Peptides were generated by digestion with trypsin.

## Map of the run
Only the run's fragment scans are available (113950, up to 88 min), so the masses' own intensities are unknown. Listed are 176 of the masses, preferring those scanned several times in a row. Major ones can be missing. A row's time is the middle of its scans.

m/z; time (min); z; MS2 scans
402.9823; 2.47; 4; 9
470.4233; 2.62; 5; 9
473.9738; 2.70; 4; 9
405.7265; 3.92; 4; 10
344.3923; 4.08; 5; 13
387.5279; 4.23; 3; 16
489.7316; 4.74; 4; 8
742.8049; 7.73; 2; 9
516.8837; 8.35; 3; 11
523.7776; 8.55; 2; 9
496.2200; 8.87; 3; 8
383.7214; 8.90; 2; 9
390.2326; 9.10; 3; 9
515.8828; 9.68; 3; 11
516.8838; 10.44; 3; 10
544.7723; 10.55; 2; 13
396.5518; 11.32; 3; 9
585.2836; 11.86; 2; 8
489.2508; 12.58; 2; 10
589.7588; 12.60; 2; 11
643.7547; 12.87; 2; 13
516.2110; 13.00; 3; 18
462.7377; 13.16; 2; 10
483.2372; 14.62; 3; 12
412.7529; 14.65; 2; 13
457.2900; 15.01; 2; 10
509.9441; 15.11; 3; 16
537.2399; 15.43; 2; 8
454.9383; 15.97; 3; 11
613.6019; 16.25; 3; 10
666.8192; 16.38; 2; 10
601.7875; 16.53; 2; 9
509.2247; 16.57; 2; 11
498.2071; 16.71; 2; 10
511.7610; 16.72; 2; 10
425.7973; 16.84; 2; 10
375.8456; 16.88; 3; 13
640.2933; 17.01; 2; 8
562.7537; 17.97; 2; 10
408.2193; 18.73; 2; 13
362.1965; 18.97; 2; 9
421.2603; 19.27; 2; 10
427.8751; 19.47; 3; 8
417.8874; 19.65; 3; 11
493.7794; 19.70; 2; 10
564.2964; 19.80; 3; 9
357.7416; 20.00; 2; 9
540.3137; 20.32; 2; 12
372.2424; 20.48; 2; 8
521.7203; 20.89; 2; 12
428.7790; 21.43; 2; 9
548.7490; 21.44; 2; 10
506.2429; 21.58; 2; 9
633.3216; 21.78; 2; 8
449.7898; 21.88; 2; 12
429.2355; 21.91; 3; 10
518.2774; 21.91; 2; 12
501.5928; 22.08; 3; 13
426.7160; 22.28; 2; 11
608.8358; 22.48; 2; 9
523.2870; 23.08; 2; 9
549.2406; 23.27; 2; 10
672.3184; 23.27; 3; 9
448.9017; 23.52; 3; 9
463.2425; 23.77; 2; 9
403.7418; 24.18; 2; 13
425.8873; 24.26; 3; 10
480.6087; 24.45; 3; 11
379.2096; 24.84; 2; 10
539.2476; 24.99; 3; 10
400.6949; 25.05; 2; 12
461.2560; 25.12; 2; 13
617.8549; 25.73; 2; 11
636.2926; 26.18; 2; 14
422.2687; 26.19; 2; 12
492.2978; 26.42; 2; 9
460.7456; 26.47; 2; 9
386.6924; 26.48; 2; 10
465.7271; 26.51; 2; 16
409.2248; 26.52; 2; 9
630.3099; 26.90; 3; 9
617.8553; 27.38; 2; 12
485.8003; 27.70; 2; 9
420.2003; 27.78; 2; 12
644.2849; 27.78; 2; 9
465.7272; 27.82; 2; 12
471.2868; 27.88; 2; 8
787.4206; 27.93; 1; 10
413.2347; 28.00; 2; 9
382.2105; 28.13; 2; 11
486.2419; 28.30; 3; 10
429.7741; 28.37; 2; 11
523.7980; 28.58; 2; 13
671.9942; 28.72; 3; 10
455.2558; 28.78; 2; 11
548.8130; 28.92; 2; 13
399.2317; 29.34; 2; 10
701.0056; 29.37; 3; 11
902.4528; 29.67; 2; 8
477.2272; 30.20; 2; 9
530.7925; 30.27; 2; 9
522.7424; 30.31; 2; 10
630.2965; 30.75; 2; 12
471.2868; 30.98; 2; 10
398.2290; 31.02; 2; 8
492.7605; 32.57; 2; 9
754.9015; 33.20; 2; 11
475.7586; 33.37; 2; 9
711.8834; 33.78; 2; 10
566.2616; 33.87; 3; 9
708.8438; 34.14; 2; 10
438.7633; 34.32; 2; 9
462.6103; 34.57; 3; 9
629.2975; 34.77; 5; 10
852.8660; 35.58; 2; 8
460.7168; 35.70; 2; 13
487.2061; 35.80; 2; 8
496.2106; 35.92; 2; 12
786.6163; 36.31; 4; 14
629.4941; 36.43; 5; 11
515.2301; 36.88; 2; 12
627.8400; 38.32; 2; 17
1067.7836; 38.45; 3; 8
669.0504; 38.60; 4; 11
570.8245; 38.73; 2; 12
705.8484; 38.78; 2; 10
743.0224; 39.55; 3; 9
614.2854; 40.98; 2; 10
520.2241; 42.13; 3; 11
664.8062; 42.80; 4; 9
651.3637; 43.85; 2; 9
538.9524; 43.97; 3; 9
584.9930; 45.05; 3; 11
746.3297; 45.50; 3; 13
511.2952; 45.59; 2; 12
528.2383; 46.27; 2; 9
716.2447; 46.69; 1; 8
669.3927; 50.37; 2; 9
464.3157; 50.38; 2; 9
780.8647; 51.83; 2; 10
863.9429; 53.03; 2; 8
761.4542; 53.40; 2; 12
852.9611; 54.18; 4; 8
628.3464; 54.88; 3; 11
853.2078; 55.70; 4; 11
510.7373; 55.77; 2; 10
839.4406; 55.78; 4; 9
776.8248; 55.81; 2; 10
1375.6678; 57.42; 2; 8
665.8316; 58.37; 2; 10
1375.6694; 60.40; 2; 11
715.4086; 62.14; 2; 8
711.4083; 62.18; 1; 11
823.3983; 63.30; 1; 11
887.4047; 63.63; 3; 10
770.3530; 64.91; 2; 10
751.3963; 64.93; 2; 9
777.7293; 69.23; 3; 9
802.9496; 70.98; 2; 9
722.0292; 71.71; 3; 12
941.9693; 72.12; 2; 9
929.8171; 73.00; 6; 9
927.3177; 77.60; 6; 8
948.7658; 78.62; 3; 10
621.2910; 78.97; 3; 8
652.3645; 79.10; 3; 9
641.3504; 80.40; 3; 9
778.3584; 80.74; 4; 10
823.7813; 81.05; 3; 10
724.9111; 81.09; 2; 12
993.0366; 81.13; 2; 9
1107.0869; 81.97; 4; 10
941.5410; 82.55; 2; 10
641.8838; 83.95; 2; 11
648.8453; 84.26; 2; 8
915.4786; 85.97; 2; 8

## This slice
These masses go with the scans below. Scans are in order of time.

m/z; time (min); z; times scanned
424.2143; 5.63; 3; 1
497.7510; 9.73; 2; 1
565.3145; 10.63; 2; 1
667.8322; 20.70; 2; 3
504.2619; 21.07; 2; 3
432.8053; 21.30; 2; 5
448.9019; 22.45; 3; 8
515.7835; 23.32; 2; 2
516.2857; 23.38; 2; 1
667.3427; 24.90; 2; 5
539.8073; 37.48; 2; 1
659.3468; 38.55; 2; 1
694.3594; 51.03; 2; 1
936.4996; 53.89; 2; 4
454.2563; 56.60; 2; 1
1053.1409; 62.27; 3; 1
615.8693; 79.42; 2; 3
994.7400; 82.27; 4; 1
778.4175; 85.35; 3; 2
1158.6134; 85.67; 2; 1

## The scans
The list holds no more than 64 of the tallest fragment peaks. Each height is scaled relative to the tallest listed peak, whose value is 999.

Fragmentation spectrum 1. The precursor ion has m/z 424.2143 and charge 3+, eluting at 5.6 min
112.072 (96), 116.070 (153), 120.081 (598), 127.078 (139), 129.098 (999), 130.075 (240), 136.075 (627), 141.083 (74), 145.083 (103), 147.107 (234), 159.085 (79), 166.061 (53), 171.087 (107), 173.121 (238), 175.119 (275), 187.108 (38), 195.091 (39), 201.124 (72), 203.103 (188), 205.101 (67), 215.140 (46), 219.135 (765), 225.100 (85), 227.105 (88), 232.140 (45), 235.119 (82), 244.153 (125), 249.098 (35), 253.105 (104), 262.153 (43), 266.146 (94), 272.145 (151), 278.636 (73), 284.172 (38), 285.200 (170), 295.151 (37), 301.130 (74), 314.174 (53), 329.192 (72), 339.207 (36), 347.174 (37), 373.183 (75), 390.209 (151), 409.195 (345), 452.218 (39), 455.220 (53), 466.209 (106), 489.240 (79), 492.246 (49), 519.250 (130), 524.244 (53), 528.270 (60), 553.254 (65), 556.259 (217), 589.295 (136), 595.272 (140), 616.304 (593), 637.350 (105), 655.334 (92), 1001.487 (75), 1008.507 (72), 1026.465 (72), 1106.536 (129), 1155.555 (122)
First choice: RN(+0.98)HFVPEAGSR [very high, 98%]
Marked peaks: 120.081 -> imm F, 616.304 -> y6, 409.195 -> b3, 175.119 -> y1, 556.259 -> b4, 390.209 -> y4, 519.250 -> y5, 655.334 -> b5, 373.183 -> y4-NH3, 278.636 -> b4 2+, 205.101 -> b3 2+, 528.270 -> a4, 262.153 -> y2

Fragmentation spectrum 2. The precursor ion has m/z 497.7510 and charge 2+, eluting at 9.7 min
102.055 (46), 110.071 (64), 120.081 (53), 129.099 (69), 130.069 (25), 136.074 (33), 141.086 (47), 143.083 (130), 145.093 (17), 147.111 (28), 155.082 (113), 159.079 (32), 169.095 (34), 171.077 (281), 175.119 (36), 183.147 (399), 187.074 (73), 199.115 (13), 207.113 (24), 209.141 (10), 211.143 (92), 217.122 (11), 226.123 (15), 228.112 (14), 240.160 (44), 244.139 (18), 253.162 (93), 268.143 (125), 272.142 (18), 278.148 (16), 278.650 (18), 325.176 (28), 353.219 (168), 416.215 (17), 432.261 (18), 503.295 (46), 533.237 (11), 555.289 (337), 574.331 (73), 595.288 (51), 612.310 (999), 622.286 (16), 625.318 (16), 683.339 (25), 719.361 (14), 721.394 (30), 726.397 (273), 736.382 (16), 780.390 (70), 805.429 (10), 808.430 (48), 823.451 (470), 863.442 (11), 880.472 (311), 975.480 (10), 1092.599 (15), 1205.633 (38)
First choice: GESFAASVAR [high, 90%]
Marked peaks: 187.074 -> b2, 574.331 -> y6, 120.081 -> imm F, 808.430 -> y8, 102.055 -> imm E, 503.295 -> y5, 175.119 -> y1, 159.079 -> a2, 721.394 -> y7, 432.261 -> y4

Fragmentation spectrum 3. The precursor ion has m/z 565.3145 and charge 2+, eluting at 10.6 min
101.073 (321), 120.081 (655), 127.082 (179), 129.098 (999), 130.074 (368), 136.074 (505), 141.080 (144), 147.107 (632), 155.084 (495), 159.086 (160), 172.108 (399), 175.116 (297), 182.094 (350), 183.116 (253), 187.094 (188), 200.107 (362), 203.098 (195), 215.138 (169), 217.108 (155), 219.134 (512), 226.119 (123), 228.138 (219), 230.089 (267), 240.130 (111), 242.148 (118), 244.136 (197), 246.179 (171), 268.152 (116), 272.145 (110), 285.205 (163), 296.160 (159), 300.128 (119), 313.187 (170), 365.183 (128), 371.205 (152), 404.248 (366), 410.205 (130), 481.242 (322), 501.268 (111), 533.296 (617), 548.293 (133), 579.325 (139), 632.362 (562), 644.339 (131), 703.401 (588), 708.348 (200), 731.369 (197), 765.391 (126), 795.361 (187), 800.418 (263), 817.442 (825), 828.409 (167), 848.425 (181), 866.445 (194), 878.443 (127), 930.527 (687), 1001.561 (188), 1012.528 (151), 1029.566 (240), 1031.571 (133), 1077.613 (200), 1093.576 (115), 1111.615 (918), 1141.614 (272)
First choice: QALNAVEGTVK [very high, 99%]
Marked peaks: 817.442 -> y8, 930.527 -> y9, 533.296 -> y5, 703.401 -> y7, 632.362 -> y6, 172.108 -> a2, 404.248 -> y4, 200.107 -> b2, 182.094 -> b2-H2O, 481.242 -> b5-NH3, 101.073 -> a1, 800.418 -> y8-NH3, 866.445 -> b9-H2O, 1001.561 -> y10, 246.179 -> y2, 313.187 -> b3, 296.160 -> b3-NH3, 579.325 -> b6-H2O, 410.205 -> b4-NH3, 765.391 -> b8-H2O

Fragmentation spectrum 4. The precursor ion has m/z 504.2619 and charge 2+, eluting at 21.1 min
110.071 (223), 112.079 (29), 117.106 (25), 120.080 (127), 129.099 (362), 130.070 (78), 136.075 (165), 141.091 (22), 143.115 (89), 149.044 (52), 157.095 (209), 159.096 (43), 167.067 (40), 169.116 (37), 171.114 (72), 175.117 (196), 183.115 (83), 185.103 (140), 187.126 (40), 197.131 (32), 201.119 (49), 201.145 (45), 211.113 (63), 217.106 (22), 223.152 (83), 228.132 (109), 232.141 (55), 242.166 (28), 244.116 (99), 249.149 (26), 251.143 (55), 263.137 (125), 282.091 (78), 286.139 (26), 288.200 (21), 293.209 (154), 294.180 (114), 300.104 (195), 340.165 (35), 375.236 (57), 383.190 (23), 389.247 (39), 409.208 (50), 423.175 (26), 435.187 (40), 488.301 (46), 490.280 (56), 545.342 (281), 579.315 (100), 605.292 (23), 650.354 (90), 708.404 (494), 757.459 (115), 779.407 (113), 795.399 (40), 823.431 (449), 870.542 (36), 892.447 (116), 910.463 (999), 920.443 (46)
First choice: PSDYGISLR [very high, 99%]
Marked peaks: 910.463 -> y8, 708.404 -> y6, 823.431 -> y7, 545.342 -> y5, 157.095 -> a2, 175.117 -> y1, 136.075 -> imm Y, 892.447 -> y8-H2O, 171.114 -> int GI, 375.236 -> y3, 288.200 -> y2

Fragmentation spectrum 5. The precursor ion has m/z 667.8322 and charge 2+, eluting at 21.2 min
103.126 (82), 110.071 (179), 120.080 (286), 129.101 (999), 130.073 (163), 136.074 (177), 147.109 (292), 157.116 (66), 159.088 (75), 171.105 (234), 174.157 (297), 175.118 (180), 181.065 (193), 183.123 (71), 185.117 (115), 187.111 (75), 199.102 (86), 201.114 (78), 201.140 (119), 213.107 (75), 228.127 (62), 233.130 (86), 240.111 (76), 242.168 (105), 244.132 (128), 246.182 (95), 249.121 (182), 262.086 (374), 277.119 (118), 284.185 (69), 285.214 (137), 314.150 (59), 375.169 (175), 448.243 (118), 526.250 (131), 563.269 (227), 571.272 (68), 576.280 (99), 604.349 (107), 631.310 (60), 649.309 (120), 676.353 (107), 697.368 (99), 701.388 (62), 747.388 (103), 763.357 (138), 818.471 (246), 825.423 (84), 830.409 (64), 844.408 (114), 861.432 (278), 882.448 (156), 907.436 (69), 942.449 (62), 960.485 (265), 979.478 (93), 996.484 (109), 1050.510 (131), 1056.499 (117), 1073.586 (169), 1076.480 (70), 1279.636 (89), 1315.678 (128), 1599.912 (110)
First choice: NM(+15.99)LVNALN(+0.98)SDVK [very high, 99%]
Marked peaks: 262.086 -> b2, 861.432 -> y8, 563.269 -> y5, 375.169 -> b3, 1073.586 -> y10, 448.243 -> y4, 844.408 -> y8-NH3, 676.353 -> y6, 747.388 -> y7, 246.182 -> y2

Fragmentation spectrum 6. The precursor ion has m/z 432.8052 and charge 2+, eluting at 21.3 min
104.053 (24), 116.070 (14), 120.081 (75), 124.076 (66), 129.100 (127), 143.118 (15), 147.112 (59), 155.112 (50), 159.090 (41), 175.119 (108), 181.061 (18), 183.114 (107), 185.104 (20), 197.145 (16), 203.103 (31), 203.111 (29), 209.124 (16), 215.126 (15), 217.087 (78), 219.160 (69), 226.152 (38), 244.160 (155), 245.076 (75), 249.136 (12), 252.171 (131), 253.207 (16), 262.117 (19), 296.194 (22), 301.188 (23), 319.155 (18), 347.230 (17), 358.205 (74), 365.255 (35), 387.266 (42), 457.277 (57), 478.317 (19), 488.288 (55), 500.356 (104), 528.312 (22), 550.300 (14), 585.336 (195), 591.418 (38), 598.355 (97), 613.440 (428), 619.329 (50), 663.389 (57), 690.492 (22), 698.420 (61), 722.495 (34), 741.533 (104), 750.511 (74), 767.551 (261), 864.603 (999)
First choice: (+26.02)-PKLILVR [moderate, 70%]
Marked peaks: 864.603 -> p, 613.440 -> y5, 252.171 -> b2, 175.119 -> y1, 741.533 -> y6, 500.356 -> y4, 124.076 -> b1, 591.418 -> b5, 365.255 -> b3, 690.492 -> b6

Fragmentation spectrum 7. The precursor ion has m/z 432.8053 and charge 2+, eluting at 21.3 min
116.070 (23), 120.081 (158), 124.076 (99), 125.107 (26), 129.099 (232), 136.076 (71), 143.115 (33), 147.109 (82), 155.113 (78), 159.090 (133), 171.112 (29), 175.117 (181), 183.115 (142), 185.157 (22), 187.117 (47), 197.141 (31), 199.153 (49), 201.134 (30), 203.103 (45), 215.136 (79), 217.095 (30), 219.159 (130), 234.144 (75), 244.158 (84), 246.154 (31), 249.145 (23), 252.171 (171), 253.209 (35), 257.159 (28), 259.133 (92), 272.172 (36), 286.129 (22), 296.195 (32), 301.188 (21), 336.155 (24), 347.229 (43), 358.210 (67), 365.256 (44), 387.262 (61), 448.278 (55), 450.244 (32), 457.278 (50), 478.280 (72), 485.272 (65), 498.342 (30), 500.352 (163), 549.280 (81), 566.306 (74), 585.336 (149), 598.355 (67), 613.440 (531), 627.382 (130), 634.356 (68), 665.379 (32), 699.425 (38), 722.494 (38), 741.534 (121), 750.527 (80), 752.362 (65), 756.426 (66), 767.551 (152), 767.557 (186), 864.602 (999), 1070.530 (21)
First choice: (+26.02)-PKLILVR [moderate, 65%]
Marked peaks: 864.602 -> p, 613.440 -> y5, 175.117 -> y1, 252.171 -> b2, 500.352 -> y4, 741.534 -> y6, 124.076 -> b1, 365.256 -> b3, 257.159 -> y2-NH3

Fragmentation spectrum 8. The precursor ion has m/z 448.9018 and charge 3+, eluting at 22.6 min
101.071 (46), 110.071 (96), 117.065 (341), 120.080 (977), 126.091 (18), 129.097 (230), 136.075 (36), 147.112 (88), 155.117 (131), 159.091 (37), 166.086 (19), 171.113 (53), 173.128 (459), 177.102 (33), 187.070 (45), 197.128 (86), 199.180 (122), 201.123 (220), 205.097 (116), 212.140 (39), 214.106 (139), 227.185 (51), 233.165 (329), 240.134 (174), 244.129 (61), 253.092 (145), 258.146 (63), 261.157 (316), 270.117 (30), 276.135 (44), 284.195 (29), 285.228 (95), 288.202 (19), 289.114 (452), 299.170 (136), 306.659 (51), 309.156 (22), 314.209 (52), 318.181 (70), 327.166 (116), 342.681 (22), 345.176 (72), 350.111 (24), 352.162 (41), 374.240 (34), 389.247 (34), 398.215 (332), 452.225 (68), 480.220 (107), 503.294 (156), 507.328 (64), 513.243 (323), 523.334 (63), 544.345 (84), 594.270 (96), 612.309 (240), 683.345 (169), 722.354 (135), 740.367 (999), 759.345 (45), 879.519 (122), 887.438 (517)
First choice: SGSILFGAVDHNK [very high, 98%]
Marked peaks: 740.367 -> y7, 120.080 -> imm F, 887.438 -> y8, 173.128 -> int SI-CO, 117.065 -> a2, 398.215 -> y3, 513.243 -> y4, 261.157 -> y2, 612.309 -> y5, 201.123 -> int SI, 240.134 -> int GSI-H2O, 683.345 -> y6, 253.092 -> int DH, 722.354 -> y7-H2O, 205.097 -> int FG, 327.166 -> b4-H2O, 110.071 -> imm H, 147.112 -> y1, 345.176 -> b4, 318.181 -> int LFG, 258.146 -> int GSI, 244.129 -> y2-NH3, 171.113 -> int AV, 314.209 -> int SIL, 306.659 -> y5 2+, 276.135 -> int FGA, 352.162 -> int VDH, 177.102 -> int FG-CO

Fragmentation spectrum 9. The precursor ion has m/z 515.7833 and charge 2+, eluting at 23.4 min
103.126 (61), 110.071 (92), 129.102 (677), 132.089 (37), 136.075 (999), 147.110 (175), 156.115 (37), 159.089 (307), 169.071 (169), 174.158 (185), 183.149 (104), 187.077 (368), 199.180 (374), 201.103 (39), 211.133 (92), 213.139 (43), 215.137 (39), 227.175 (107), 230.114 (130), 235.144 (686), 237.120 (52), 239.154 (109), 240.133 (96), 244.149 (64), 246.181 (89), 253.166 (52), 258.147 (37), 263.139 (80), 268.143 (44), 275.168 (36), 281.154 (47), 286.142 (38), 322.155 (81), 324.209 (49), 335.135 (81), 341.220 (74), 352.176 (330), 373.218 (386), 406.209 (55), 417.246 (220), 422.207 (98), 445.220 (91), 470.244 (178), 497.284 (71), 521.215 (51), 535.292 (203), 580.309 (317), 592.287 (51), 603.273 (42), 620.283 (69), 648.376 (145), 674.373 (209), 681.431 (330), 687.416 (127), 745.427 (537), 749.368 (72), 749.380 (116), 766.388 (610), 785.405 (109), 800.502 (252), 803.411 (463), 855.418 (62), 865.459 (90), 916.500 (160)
First choice: EGVPLLM(+15.99)QK [high, 90%]
Marked peaks: 129.102 -> y1-H2O, 745.427 -> y6, 373.218 -> y6 2+, 681.431 -> y6-CH4SO, 535.292 -> y4, 648.376 -> y5, 422.207 -> y3, 341.220 -> y6-CH4SO 2+, 286.142 -> b3, 258.147 -> a3
Probable co-eluting peptide: YVWYGNVK [z=2] - 246.181 -> y2, 263.139 -> b2, 417.246 -> y4, 580.309 -> y5, 766.388 -> y6, 865.459 -> y7

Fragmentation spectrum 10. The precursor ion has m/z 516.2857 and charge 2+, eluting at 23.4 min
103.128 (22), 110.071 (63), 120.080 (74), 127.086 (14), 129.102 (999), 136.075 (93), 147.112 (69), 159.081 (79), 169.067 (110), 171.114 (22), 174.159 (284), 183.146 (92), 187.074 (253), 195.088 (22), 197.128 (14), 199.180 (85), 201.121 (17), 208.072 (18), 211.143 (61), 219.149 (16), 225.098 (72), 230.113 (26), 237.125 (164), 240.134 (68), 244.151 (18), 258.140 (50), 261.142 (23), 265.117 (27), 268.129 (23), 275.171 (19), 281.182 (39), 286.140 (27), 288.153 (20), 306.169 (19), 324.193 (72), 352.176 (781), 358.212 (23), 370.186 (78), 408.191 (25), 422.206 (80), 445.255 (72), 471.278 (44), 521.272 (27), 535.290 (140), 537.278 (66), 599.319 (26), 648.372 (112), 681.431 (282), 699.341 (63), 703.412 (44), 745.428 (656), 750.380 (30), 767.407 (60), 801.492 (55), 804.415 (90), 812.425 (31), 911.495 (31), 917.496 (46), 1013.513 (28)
First choice: EGVPLLM(+15.99)QK selected as M+1 [very high, 99%]
Marked peaks: 129.102 -> y1-H2O, 745.428 -> y6, 681.431 -> y6-CH4SO, 187.074 -> b2, 535.290 -> y4, 648.372 -> y5, 422.206 -> y3, 147.112 -> y1, 286.140 -> b3, 599.319 -> int PLLM(+15.99)Q, 268.129 -> b3-H2O, 275.171 -> y2

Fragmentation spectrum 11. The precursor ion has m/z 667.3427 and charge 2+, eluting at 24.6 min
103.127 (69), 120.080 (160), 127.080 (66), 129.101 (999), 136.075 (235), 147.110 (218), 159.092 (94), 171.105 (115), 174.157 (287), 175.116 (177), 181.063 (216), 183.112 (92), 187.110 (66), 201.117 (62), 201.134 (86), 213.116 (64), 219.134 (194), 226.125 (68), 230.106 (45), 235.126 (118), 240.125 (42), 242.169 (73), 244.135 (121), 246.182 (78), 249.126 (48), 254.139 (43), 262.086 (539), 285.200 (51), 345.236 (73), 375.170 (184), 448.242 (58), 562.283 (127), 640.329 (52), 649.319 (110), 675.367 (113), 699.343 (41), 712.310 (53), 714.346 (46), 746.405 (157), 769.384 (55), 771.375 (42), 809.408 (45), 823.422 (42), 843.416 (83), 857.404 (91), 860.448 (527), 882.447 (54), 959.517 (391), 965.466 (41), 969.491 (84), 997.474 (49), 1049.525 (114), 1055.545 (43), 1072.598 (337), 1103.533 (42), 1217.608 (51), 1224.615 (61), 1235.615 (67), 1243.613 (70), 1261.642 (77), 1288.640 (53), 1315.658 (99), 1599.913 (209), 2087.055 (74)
Compared with scan 5, this peptide measures about 0.98 Da lighter. Shared peaks include scan 5's b2, b3, y2 and y4. Moved by the same mass: that scan's y5 to 562.283, y6 to 675.367, y7 to 746.405, y8 to 860.448, y10 to 1072.598.
First choice: NM(+15.99)LVNALNSDVK [very high, 99%]
Marked peaks: 129.101 -> y1-H2O, 262.086 -> b2, 860.448 -> y8, 959.517 -> y9, 1072.598 -> y10, 375.170 -> b3, 746.405 -> y7, 562.283 -> y5, 675.367 -> y6, 843.416 -> y8-NH3, 246.182 -> y2, 448.242 -> y4

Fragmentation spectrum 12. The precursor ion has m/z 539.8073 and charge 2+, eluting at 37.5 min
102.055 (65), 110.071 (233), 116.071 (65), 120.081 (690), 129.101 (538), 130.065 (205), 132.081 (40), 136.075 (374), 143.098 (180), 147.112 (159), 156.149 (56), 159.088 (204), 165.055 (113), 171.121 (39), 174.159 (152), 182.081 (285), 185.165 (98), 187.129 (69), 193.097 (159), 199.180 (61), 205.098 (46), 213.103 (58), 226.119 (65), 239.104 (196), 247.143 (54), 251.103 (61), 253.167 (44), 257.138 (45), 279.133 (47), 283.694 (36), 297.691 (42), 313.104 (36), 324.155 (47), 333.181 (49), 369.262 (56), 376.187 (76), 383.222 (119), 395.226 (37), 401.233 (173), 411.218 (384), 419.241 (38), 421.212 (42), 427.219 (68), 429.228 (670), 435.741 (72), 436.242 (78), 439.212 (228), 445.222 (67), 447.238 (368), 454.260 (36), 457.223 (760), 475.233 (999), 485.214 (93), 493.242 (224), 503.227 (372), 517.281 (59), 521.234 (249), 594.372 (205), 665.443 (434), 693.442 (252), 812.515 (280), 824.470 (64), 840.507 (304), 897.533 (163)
First choice: LVRPQVFGY [very high, 98%]
Marked peaks: 120.081 -> imm F, 665.443 -> a6, 136.075 -> imm Y, 840.507 -> b7, 182.081 -> y1, 812.515 -> a7, 693.442 -> b6, 594.372 -> b5, 239.104 -> y2, 897.533 -> b8, 185.165 -> a2, 369.262 -> b3, 297.691 -> b5 2+

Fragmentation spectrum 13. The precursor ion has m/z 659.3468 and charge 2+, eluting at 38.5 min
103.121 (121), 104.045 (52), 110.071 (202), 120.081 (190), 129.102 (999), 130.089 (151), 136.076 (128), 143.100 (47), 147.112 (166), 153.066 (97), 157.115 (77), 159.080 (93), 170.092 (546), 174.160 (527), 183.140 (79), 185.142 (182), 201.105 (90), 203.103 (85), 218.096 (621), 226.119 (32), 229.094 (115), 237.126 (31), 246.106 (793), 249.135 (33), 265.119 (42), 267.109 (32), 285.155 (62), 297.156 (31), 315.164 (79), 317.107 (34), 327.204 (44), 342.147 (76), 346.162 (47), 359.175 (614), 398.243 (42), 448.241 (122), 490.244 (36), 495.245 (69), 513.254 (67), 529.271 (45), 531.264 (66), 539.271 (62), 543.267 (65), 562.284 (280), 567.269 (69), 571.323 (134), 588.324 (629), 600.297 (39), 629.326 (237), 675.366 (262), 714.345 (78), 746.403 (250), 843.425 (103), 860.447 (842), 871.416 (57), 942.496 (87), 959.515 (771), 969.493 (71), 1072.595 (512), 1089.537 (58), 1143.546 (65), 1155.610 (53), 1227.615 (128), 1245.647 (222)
Relative to scan 11, the neutral mass is about 15.99 Da lighter. Shared peaks include that scan's y4, y5, y6, y7, y8, y9 and y10. Shifted by that mass: scan 11's b3 to 359.175.
First choice: NMLVNALNSDVK [very high, 99%]
Marked peaks: 129.102 -> y1-H2O, 860.447 -> y8, 959.515 -> y9, 218.096 -> a2, 359.175 -> b3, 1072.595 -> y10, 562.284 -> y5, 675.366 -> y6, 746.403 -> y7, 147.112 -> y1, 448.241 -> y4, 843.425 -> y8-NH3, 942.496 -> y9-NH3, 315.164 -> int LNS, 342.147 -> b3-NH3, 285.155 -> int VNA, 327.204 -> int LVN, 398.243 -> int LVNA, 317.107 -> int NSD, 297.156 -> int LNS-H2O

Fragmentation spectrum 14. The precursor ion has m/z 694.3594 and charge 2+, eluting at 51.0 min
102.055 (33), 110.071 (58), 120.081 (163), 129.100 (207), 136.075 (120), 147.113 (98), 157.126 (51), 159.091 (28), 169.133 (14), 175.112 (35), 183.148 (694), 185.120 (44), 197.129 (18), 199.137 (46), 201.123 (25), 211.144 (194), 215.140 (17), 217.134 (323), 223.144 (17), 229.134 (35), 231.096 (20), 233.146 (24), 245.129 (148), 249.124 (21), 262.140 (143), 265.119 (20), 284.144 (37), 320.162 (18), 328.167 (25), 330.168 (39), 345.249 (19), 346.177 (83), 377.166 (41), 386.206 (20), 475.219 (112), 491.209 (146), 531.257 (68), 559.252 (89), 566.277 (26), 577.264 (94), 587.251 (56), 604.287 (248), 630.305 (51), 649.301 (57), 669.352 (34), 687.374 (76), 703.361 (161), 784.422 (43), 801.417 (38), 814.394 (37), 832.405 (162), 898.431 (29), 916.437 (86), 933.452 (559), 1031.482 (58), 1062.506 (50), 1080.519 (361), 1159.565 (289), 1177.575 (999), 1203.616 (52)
First choice: PLPFTEVLNDDK [very high, 99%]
Marked peaks: 1177.575 -> y10, 183.148 -> a2, 933.452 -> y8, 1080.519 -> y9, 217.134 -> int PF-CO, 1159.565 -> y10-H2O, 604.287 -> y5, 211.144 -> b2, 120.081 -> imm F, 832.405 -> y7, 703.361 -> y6, 245.129 -> int PF, 491.209 -> y4, 262.140 -> y2, 475.219 -> int PFTE, 147.113 -> y1, 346.177 -> int PFT, 687.374 -> int PFTEVL, 1062.506 -> y9-H2O, 784.422 -> b7, 377.166 -> y3, 330.168 -> int TEV, 814.394 -> y7-H2O, 102.055 -> imm E, 328.167 -> int PFT-H2O, 249.124 -> int FT, 231.096 -> int TE

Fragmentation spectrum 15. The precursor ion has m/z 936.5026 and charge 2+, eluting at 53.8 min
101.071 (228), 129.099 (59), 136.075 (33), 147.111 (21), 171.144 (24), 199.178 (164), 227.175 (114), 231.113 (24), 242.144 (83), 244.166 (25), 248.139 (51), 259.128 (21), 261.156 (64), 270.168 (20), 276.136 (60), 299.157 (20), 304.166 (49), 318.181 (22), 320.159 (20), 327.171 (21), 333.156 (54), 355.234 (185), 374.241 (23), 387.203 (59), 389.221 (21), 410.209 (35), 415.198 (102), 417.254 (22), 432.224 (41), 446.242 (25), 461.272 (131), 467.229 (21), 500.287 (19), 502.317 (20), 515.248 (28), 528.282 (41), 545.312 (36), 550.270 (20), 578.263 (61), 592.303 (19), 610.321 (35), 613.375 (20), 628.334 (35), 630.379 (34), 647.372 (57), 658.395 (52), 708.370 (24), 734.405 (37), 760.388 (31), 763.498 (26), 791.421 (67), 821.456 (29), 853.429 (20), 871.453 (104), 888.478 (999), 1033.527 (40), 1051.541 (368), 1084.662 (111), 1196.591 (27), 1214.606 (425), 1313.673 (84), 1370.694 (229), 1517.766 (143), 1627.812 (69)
First choice: LLQFGVYYPGSSVSLNK [very high, 99%]
Marked peaks: 888.478 -> y9, 1214.606 -> y11, 1051.541 -> y10, 1370.694 -> y13, 101.071 -> imm Q, 355.234 -> b3, 199.178 -> a2, 1517.766 -> y14, 461.272 -> y4, 227.175 -> b2, 871.453 -> y9-NH3, 1313.673 -> y12, 1627.812 -> y15-H2O, 791.421 -> y8, 261.156 -> y2, 276.136 -> int QF, 647.372 -> y6, 333.156 -> int QFG, 658.395 -> b6, 248.139 -> int QF-CO, 304.166 -> int FGV, 432.224 -> int QFGV, 1033.527 -> y10-H2O, 734.405 -> y7, 136.075 -> imm Y, 821.456 -> b7, 515.248 -> int PGSSVS, 1196.591 -> y11-H2O, 446.242 -> int LQFG, 374.241 -> y3, 389.221 -> int LQF, 467.229 -> int FGVY, 147.111 -> y1, 320.159 -> int GVY

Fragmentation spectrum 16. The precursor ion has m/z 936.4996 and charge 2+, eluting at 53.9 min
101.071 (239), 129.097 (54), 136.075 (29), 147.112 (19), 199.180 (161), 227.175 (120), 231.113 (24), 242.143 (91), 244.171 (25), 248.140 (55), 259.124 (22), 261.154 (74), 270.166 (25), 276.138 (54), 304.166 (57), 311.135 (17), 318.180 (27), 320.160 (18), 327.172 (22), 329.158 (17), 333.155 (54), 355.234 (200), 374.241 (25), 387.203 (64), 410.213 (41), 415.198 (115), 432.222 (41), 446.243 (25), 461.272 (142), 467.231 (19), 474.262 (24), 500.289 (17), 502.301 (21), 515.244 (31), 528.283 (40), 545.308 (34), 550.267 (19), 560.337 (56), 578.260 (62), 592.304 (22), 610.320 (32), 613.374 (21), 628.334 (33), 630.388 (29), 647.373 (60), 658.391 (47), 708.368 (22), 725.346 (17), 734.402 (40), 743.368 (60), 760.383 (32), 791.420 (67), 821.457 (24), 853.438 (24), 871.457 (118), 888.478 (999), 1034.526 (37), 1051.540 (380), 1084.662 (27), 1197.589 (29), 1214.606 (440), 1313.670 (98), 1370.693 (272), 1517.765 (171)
Same precursor as scan 15 and at about the same time. Shared peaks include that scan's y7, y8, y9, y10, y11, y12, y13 and y14.
First choice: LLQFGVYYPGSSVSLNK [very high, 99%]
Marked peaks: 888.478 -> y9, 1214.606 -> y11, 1051.540 -> y10, 1370.693 -> y13, 101.071 -> imm Q, 355.234 -> b3, 1517.765 -> y14, 199.180 -> a2, 461.272 -> y4, 227.175 -> b2, 871.457 -> y9-NH3, 1313.670 -> y12, 261.154 -> y2, 791.420 -> y8, 647.373 -> y6, 304.166 -> int FGV, 560.337 -> y5, 333.155 -> int QFG, 658.391 -> b6, 432.222 -> int QFGV, 734.402 -> y7, 515.244 -> int PGSSVS, 136.075 -> imm Y, 1197.589 -> y11-NH3, 374.241 -> y3, 821.457 -> b7, 502.301 -> b4, 147.112 -> y1, 467.231 -> int FGVY, 320.160 -> int GVY

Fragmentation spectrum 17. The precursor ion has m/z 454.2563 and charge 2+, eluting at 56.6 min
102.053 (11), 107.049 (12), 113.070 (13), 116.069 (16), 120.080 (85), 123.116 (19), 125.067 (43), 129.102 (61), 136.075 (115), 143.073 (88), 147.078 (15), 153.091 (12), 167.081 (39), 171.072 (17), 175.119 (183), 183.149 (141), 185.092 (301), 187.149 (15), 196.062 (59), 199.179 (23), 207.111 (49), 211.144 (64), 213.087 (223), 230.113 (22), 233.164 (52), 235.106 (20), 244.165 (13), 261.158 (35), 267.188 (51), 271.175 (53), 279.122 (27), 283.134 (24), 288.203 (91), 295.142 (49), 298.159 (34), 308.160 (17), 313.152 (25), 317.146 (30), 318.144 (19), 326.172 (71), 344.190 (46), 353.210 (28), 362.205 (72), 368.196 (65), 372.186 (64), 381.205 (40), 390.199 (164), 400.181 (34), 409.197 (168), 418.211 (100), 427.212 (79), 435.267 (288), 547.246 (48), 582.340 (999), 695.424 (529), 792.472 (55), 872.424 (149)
First choice: DPIFFLR [very high, 98%]
Marked peaks: 582.340 -> y4, 695.424 -> y5, 185.092 -> a2, 435.267 -> y3, 213.087 -> b2, 175.119 -> y1, 183.149 -> int PI-CO, 288.203 -> y2, 120.080 -> imm F, 326.172 -> b3, 211.144 -> int PI, 792.472 -> y6, 271.175 -> y2-NH3, 233.164 -> int IF-CO, 295.142 -> int FF, 261.158 -> int IF, 308.160 -> b3-H2O

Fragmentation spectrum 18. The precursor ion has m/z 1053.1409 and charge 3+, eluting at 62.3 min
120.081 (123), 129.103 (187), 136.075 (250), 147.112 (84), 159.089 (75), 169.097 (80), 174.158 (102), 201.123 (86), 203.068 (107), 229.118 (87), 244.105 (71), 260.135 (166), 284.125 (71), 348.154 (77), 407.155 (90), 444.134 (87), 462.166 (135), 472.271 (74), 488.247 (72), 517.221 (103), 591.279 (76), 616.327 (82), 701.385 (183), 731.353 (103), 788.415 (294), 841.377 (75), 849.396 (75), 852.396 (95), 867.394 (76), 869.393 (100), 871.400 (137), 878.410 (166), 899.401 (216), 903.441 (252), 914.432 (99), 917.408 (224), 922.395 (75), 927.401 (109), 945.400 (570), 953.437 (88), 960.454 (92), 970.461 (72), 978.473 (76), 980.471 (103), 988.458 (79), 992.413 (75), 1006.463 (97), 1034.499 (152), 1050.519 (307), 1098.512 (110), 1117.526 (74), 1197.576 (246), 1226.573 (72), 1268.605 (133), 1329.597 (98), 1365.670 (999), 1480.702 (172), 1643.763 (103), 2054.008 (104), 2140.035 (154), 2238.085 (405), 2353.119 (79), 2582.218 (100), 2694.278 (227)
First choice: GDSDSPYSIYDQLAYDPAFFDSPDDVKK selected as M+2 [very high, 99%]
Marked peaks: 1365.670 -> y12, 1050.519 -> y9, 788.415 -> y7, 903.441 -> y8, 136.075 -> imm Y, 1197.576 -> y10, 2694.278 -> y23, 129.103 -> y1-H2O, 701.385 -> y6, 1480.702 -> y13, 1268.605 -> y11, 120.081 -> imm F, 203.068 -> int DS, 1643.763 -> y14, 914.432 -> y16 2+, 407.155 -> int YDQ, 444.134 -> b5-H2O, 201.123 -> int SI, 147.112 -> y1, 169.097 -> int PA, 348.154 -> int SPY, 978.473 -> y17 2+, 849.396 -> y15-NH3 2+, 922.395 -> b9, 472.271 -> y4-NH3, 1117.526 -> y19 2+, 284.125 -> int DPA

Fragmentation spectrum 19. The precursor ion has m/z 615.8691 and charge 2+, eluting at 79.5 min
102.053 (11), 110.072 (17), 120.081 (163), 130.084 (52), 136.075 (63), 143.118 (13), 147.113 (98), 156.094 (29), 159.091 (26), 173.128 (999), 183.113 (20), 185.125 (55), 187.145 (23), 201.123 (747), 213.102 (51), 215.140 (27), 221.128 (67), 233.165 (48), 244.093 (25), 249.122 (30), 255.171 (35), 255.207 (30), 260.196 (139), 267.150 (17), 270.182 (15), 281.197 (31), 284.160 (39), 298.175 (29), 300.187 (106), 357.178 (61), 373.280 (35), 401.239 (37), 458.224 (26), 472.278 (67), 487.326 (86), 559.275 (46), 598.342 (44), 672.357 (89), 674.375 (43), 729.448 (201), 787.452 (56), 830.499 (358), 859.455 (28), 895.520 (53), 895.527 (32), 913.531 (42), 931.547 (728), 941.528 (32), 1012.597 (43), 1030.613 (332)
First choice: SLVTTLENILK [very high, 99%]
Marked peaks: 173.128 -> a2, 201.123 -> b2, 931.547 -> y8, 830.499 -> y7, 1030.613 -> y9, 729.448 -> y6, 260.196 -> y2, 300.187 -> b3, 147.113 -> y1, 487.326 -> y4, 357.178 -> int LEN, 130.084 -> y1-NH3, 1012.597 -> y9-H2O, 913.531 -> y8-H2O, 401.239 -> b4, 373.280 -> y3, 215.140 -> int TL, 458.224 -> int TLEN, 244.093 -> int EN, 187.145 -> int TL-CO, 183.113 -> b2-H2O

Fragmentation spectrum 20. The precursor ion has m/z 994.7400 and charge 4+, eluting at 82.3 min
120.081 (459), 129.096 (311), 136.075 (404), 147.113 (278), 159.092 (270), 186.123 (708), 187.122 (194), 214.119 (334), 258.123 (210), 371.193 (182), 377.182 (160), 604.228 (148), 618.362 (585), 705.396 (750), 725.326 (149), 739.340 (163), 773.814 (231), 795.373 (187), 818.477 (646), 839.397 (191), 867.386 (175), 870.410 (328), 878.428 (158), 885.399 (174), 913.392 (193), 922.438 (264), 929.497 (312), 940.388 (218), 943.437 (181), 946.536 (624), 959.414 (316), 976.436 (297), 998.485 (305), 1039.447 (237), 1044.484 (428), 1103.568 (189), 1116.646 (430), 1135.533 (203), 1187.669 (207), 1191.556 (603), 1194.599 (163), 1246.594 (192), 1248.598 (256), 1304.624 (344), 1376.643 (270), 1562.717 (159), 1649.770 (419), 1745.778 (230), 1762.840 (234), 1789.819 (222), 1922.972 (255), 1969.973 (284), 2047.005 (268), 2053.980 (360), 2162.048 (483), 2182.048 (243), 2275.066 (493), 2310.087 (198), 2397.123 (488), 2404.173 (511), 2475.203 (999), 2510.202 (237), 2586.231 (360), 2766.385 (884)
First choice: LVGGENWNPNLSALLSQQYQLSSVMAEHLANNYGTR selected as M+1 [moderate, 75%] or LVGGENWNPN(+0.98)LSALLSQQYQLSSVMAEHLANNYGTR [very low, 10%]
Deamidation and a 13C precursor both add about 1 Da.
Marked peaks, assuming the first: 2397.123 -> y21, 1649.770 -> y15, 136.075 -> imm Y, 2053.980 -> y18, 214.119 -> int VGG, 870.410 -> b8, 1376.643 -> y12, 159.092 -> imm W, 2182.048 -> y19, 2510.202 -> y22, 1762.840 -> y16, 2310.087 -> y20, 1246.594 -> y22-H2O 2+, 795.373 -> y7, 1194.599 -> b11, 739.340 -> b7-NH3, 1562.717 -> y14

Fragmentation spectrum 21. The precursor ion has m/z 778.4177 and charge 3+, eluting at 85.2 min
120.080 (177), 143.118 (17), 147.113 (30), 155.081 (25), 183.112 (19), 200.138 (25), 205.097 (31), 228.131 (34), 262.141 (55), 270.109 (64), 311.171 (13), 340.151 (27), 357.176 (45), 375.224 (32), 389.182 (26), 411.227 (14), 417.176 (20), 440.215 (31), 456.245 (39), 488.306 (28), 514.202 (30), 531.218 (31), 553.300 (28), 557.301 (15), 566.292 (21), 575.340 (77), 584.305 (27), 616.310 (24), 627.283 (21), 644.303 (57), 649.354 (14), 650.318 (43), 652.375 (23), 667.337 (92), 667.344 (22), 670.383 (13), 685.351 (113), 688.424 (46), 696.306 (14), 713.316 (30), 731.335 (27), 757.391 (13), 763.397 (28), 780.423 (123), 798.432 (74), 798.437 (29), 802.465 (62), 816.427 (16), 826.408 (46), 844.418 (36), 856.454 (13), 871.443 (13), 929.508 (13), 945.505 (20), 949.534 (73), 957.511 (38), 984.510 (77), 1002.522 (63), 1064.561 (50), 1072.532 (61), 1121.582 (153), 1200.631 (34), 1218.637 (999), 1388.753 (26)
First choice: QVEVQTIFGLPGDFNLSLLDK [very high, 99%]
Marked peaks: 1218.637 -> y11, 120.080 -> imm F, 1121.582 -> y10, 780.423 -> b7-H2O, 685.351 -> b6, 984.510 -> b9-H2O, 575.340 -> y5, 949.534 -> y8, 270.109 -> int PGD, 1002.522 -> b9, 802.465 -> y7, 644.303 -> int PGDFNL, 262.141 -> y2, 1064.561 -> y9, 688.424 -> y6, 357.176 -> b3, 456.245 -> b4, 1200.631 -> y11-H2O, 375.224 -> y3, 205.097 -> int FG, 531.218 -> int PGDFN, 147.113 -> y1, 798.437 -> b7, 488.306 -> y4, 584.305 -> b5, 340.151 -> b3-NH3, 1388.753 -> y13, 200.138 -> a2, 155.081 -> int PG, 667.344 -> b6-H2O, 566.292 -> b5-H2O, 417.176 -> int PGDF, 945.505 -> b8

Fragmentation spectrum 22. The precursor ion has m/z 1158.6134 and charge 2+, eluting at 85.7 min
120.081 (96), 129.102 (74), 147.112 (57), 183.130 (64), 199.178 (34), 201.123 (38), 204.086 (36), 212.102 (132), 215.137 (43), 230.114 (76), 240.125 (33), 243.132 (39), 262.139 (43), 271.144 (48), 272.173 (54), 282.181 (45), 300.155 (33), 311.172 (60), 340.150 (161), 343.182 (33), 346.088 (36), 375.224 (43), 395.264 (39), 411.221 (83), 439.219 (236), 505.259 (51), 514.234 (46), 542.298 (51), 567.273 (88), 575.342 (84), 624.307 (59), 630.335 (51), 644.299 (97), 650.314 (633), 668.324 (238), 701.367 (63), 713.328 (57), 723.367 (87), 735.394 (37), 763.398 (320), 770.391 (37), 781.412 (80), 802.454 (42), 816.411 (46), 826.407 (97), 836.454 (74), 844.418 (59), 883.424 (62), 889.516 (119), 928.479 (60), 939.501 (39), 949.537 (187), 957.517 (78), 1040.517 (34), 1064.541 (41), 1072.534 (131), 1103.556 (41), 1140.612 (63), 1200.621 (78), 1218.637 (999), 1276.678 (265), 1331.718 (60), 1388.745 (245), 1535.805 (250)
Compared with scan 21, this peptide measures about 17.02 Da lighter. Recurring here: scan 21's y1, y2, y3, y5, y7, y8, y11 and y13. Shifted by that mass: scan 21's b3 to 340.150, b4 to 439.219, b5 to 567.273, b6 to 668.324, b7 to 781.412.
First choice: (-17.03)-QVEVQTIFGLPGDFNLSLLDK [very high, 99%]
Marked peaks: 1218.637 -> y11, 650.314 -> b6-H2O, 763.398 -> b7-H2O, 1535.805 -> y14, 1388.745 -> y13, 668.324 -> b6, 439.219 -> b4, 949.537 -> y8, 340.150 -> b3, 212.102 -> int QT-H2O, 644.299 -> int PGDFNL, 120.081 -> imm F, 567.273 -> b5, 575.342 -> y5, 411.221 -> a4, 781.412 -> b7, 1200.621 -> y11-H2O, 230.114 -> int QT, 129.102 -> y1-H2O, 1331.718 -> y12, 928.479 -> b8, 147.112 -> y1, 215.137 -> int TI, 262.139 -> y2, 375.224 -> y3, 802.454 -> y7, 1103.556 -> y10-H2O, 939.501 -> y17 2+, 201.123 -> int LS

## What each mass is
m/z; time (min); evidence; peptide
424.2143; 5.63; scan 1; RN(+0.98)HFVPEAGSR
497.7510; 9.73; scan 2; GESFAASVAR
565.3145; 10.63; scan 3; QALNAVEGTVK
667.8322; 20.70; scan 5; NM(+15.99)LVNALN(+0.98)SDVK
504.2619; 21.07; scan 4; PSDYGISLR
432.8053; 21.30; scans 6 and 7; (+26.02)-PKLILVR (uncertain)
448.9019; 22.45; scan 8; SGSILFGAVDHNK
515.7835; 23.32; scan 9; EGVPLLM(+15.99)QK
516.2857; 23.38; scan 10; EGVPLLM(+15.99)QK selected as M+1
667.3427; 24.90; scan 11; NM(+15.99)LVNALNSDVK
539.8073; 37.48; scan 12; LVRPQVFGY
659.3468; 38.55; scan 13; NMLVNALNSDVK
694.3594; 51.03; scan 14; PLPFTEVLNDDK
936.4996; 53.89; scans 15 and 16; LLQFGVYYPGSSVSLNK
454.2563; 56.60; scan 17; DPIFFLR
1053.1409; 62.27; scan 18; GDSDSPYSIYDQLAYDPAFFDSPDDVKK selected as M+2
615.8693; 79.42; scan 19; SLVTTLENILK
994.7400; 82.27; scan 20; LVGGENWNPNLSALLSQQYQLSSVMAEHLANNYGTR selected as M+1 (uncertain)
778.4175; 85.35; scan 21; QVEVQTIFGLPGDFNLSLLDK
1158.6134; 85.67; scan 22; (-17.03)-QVEVQTIFGLPGDFNLSLLDK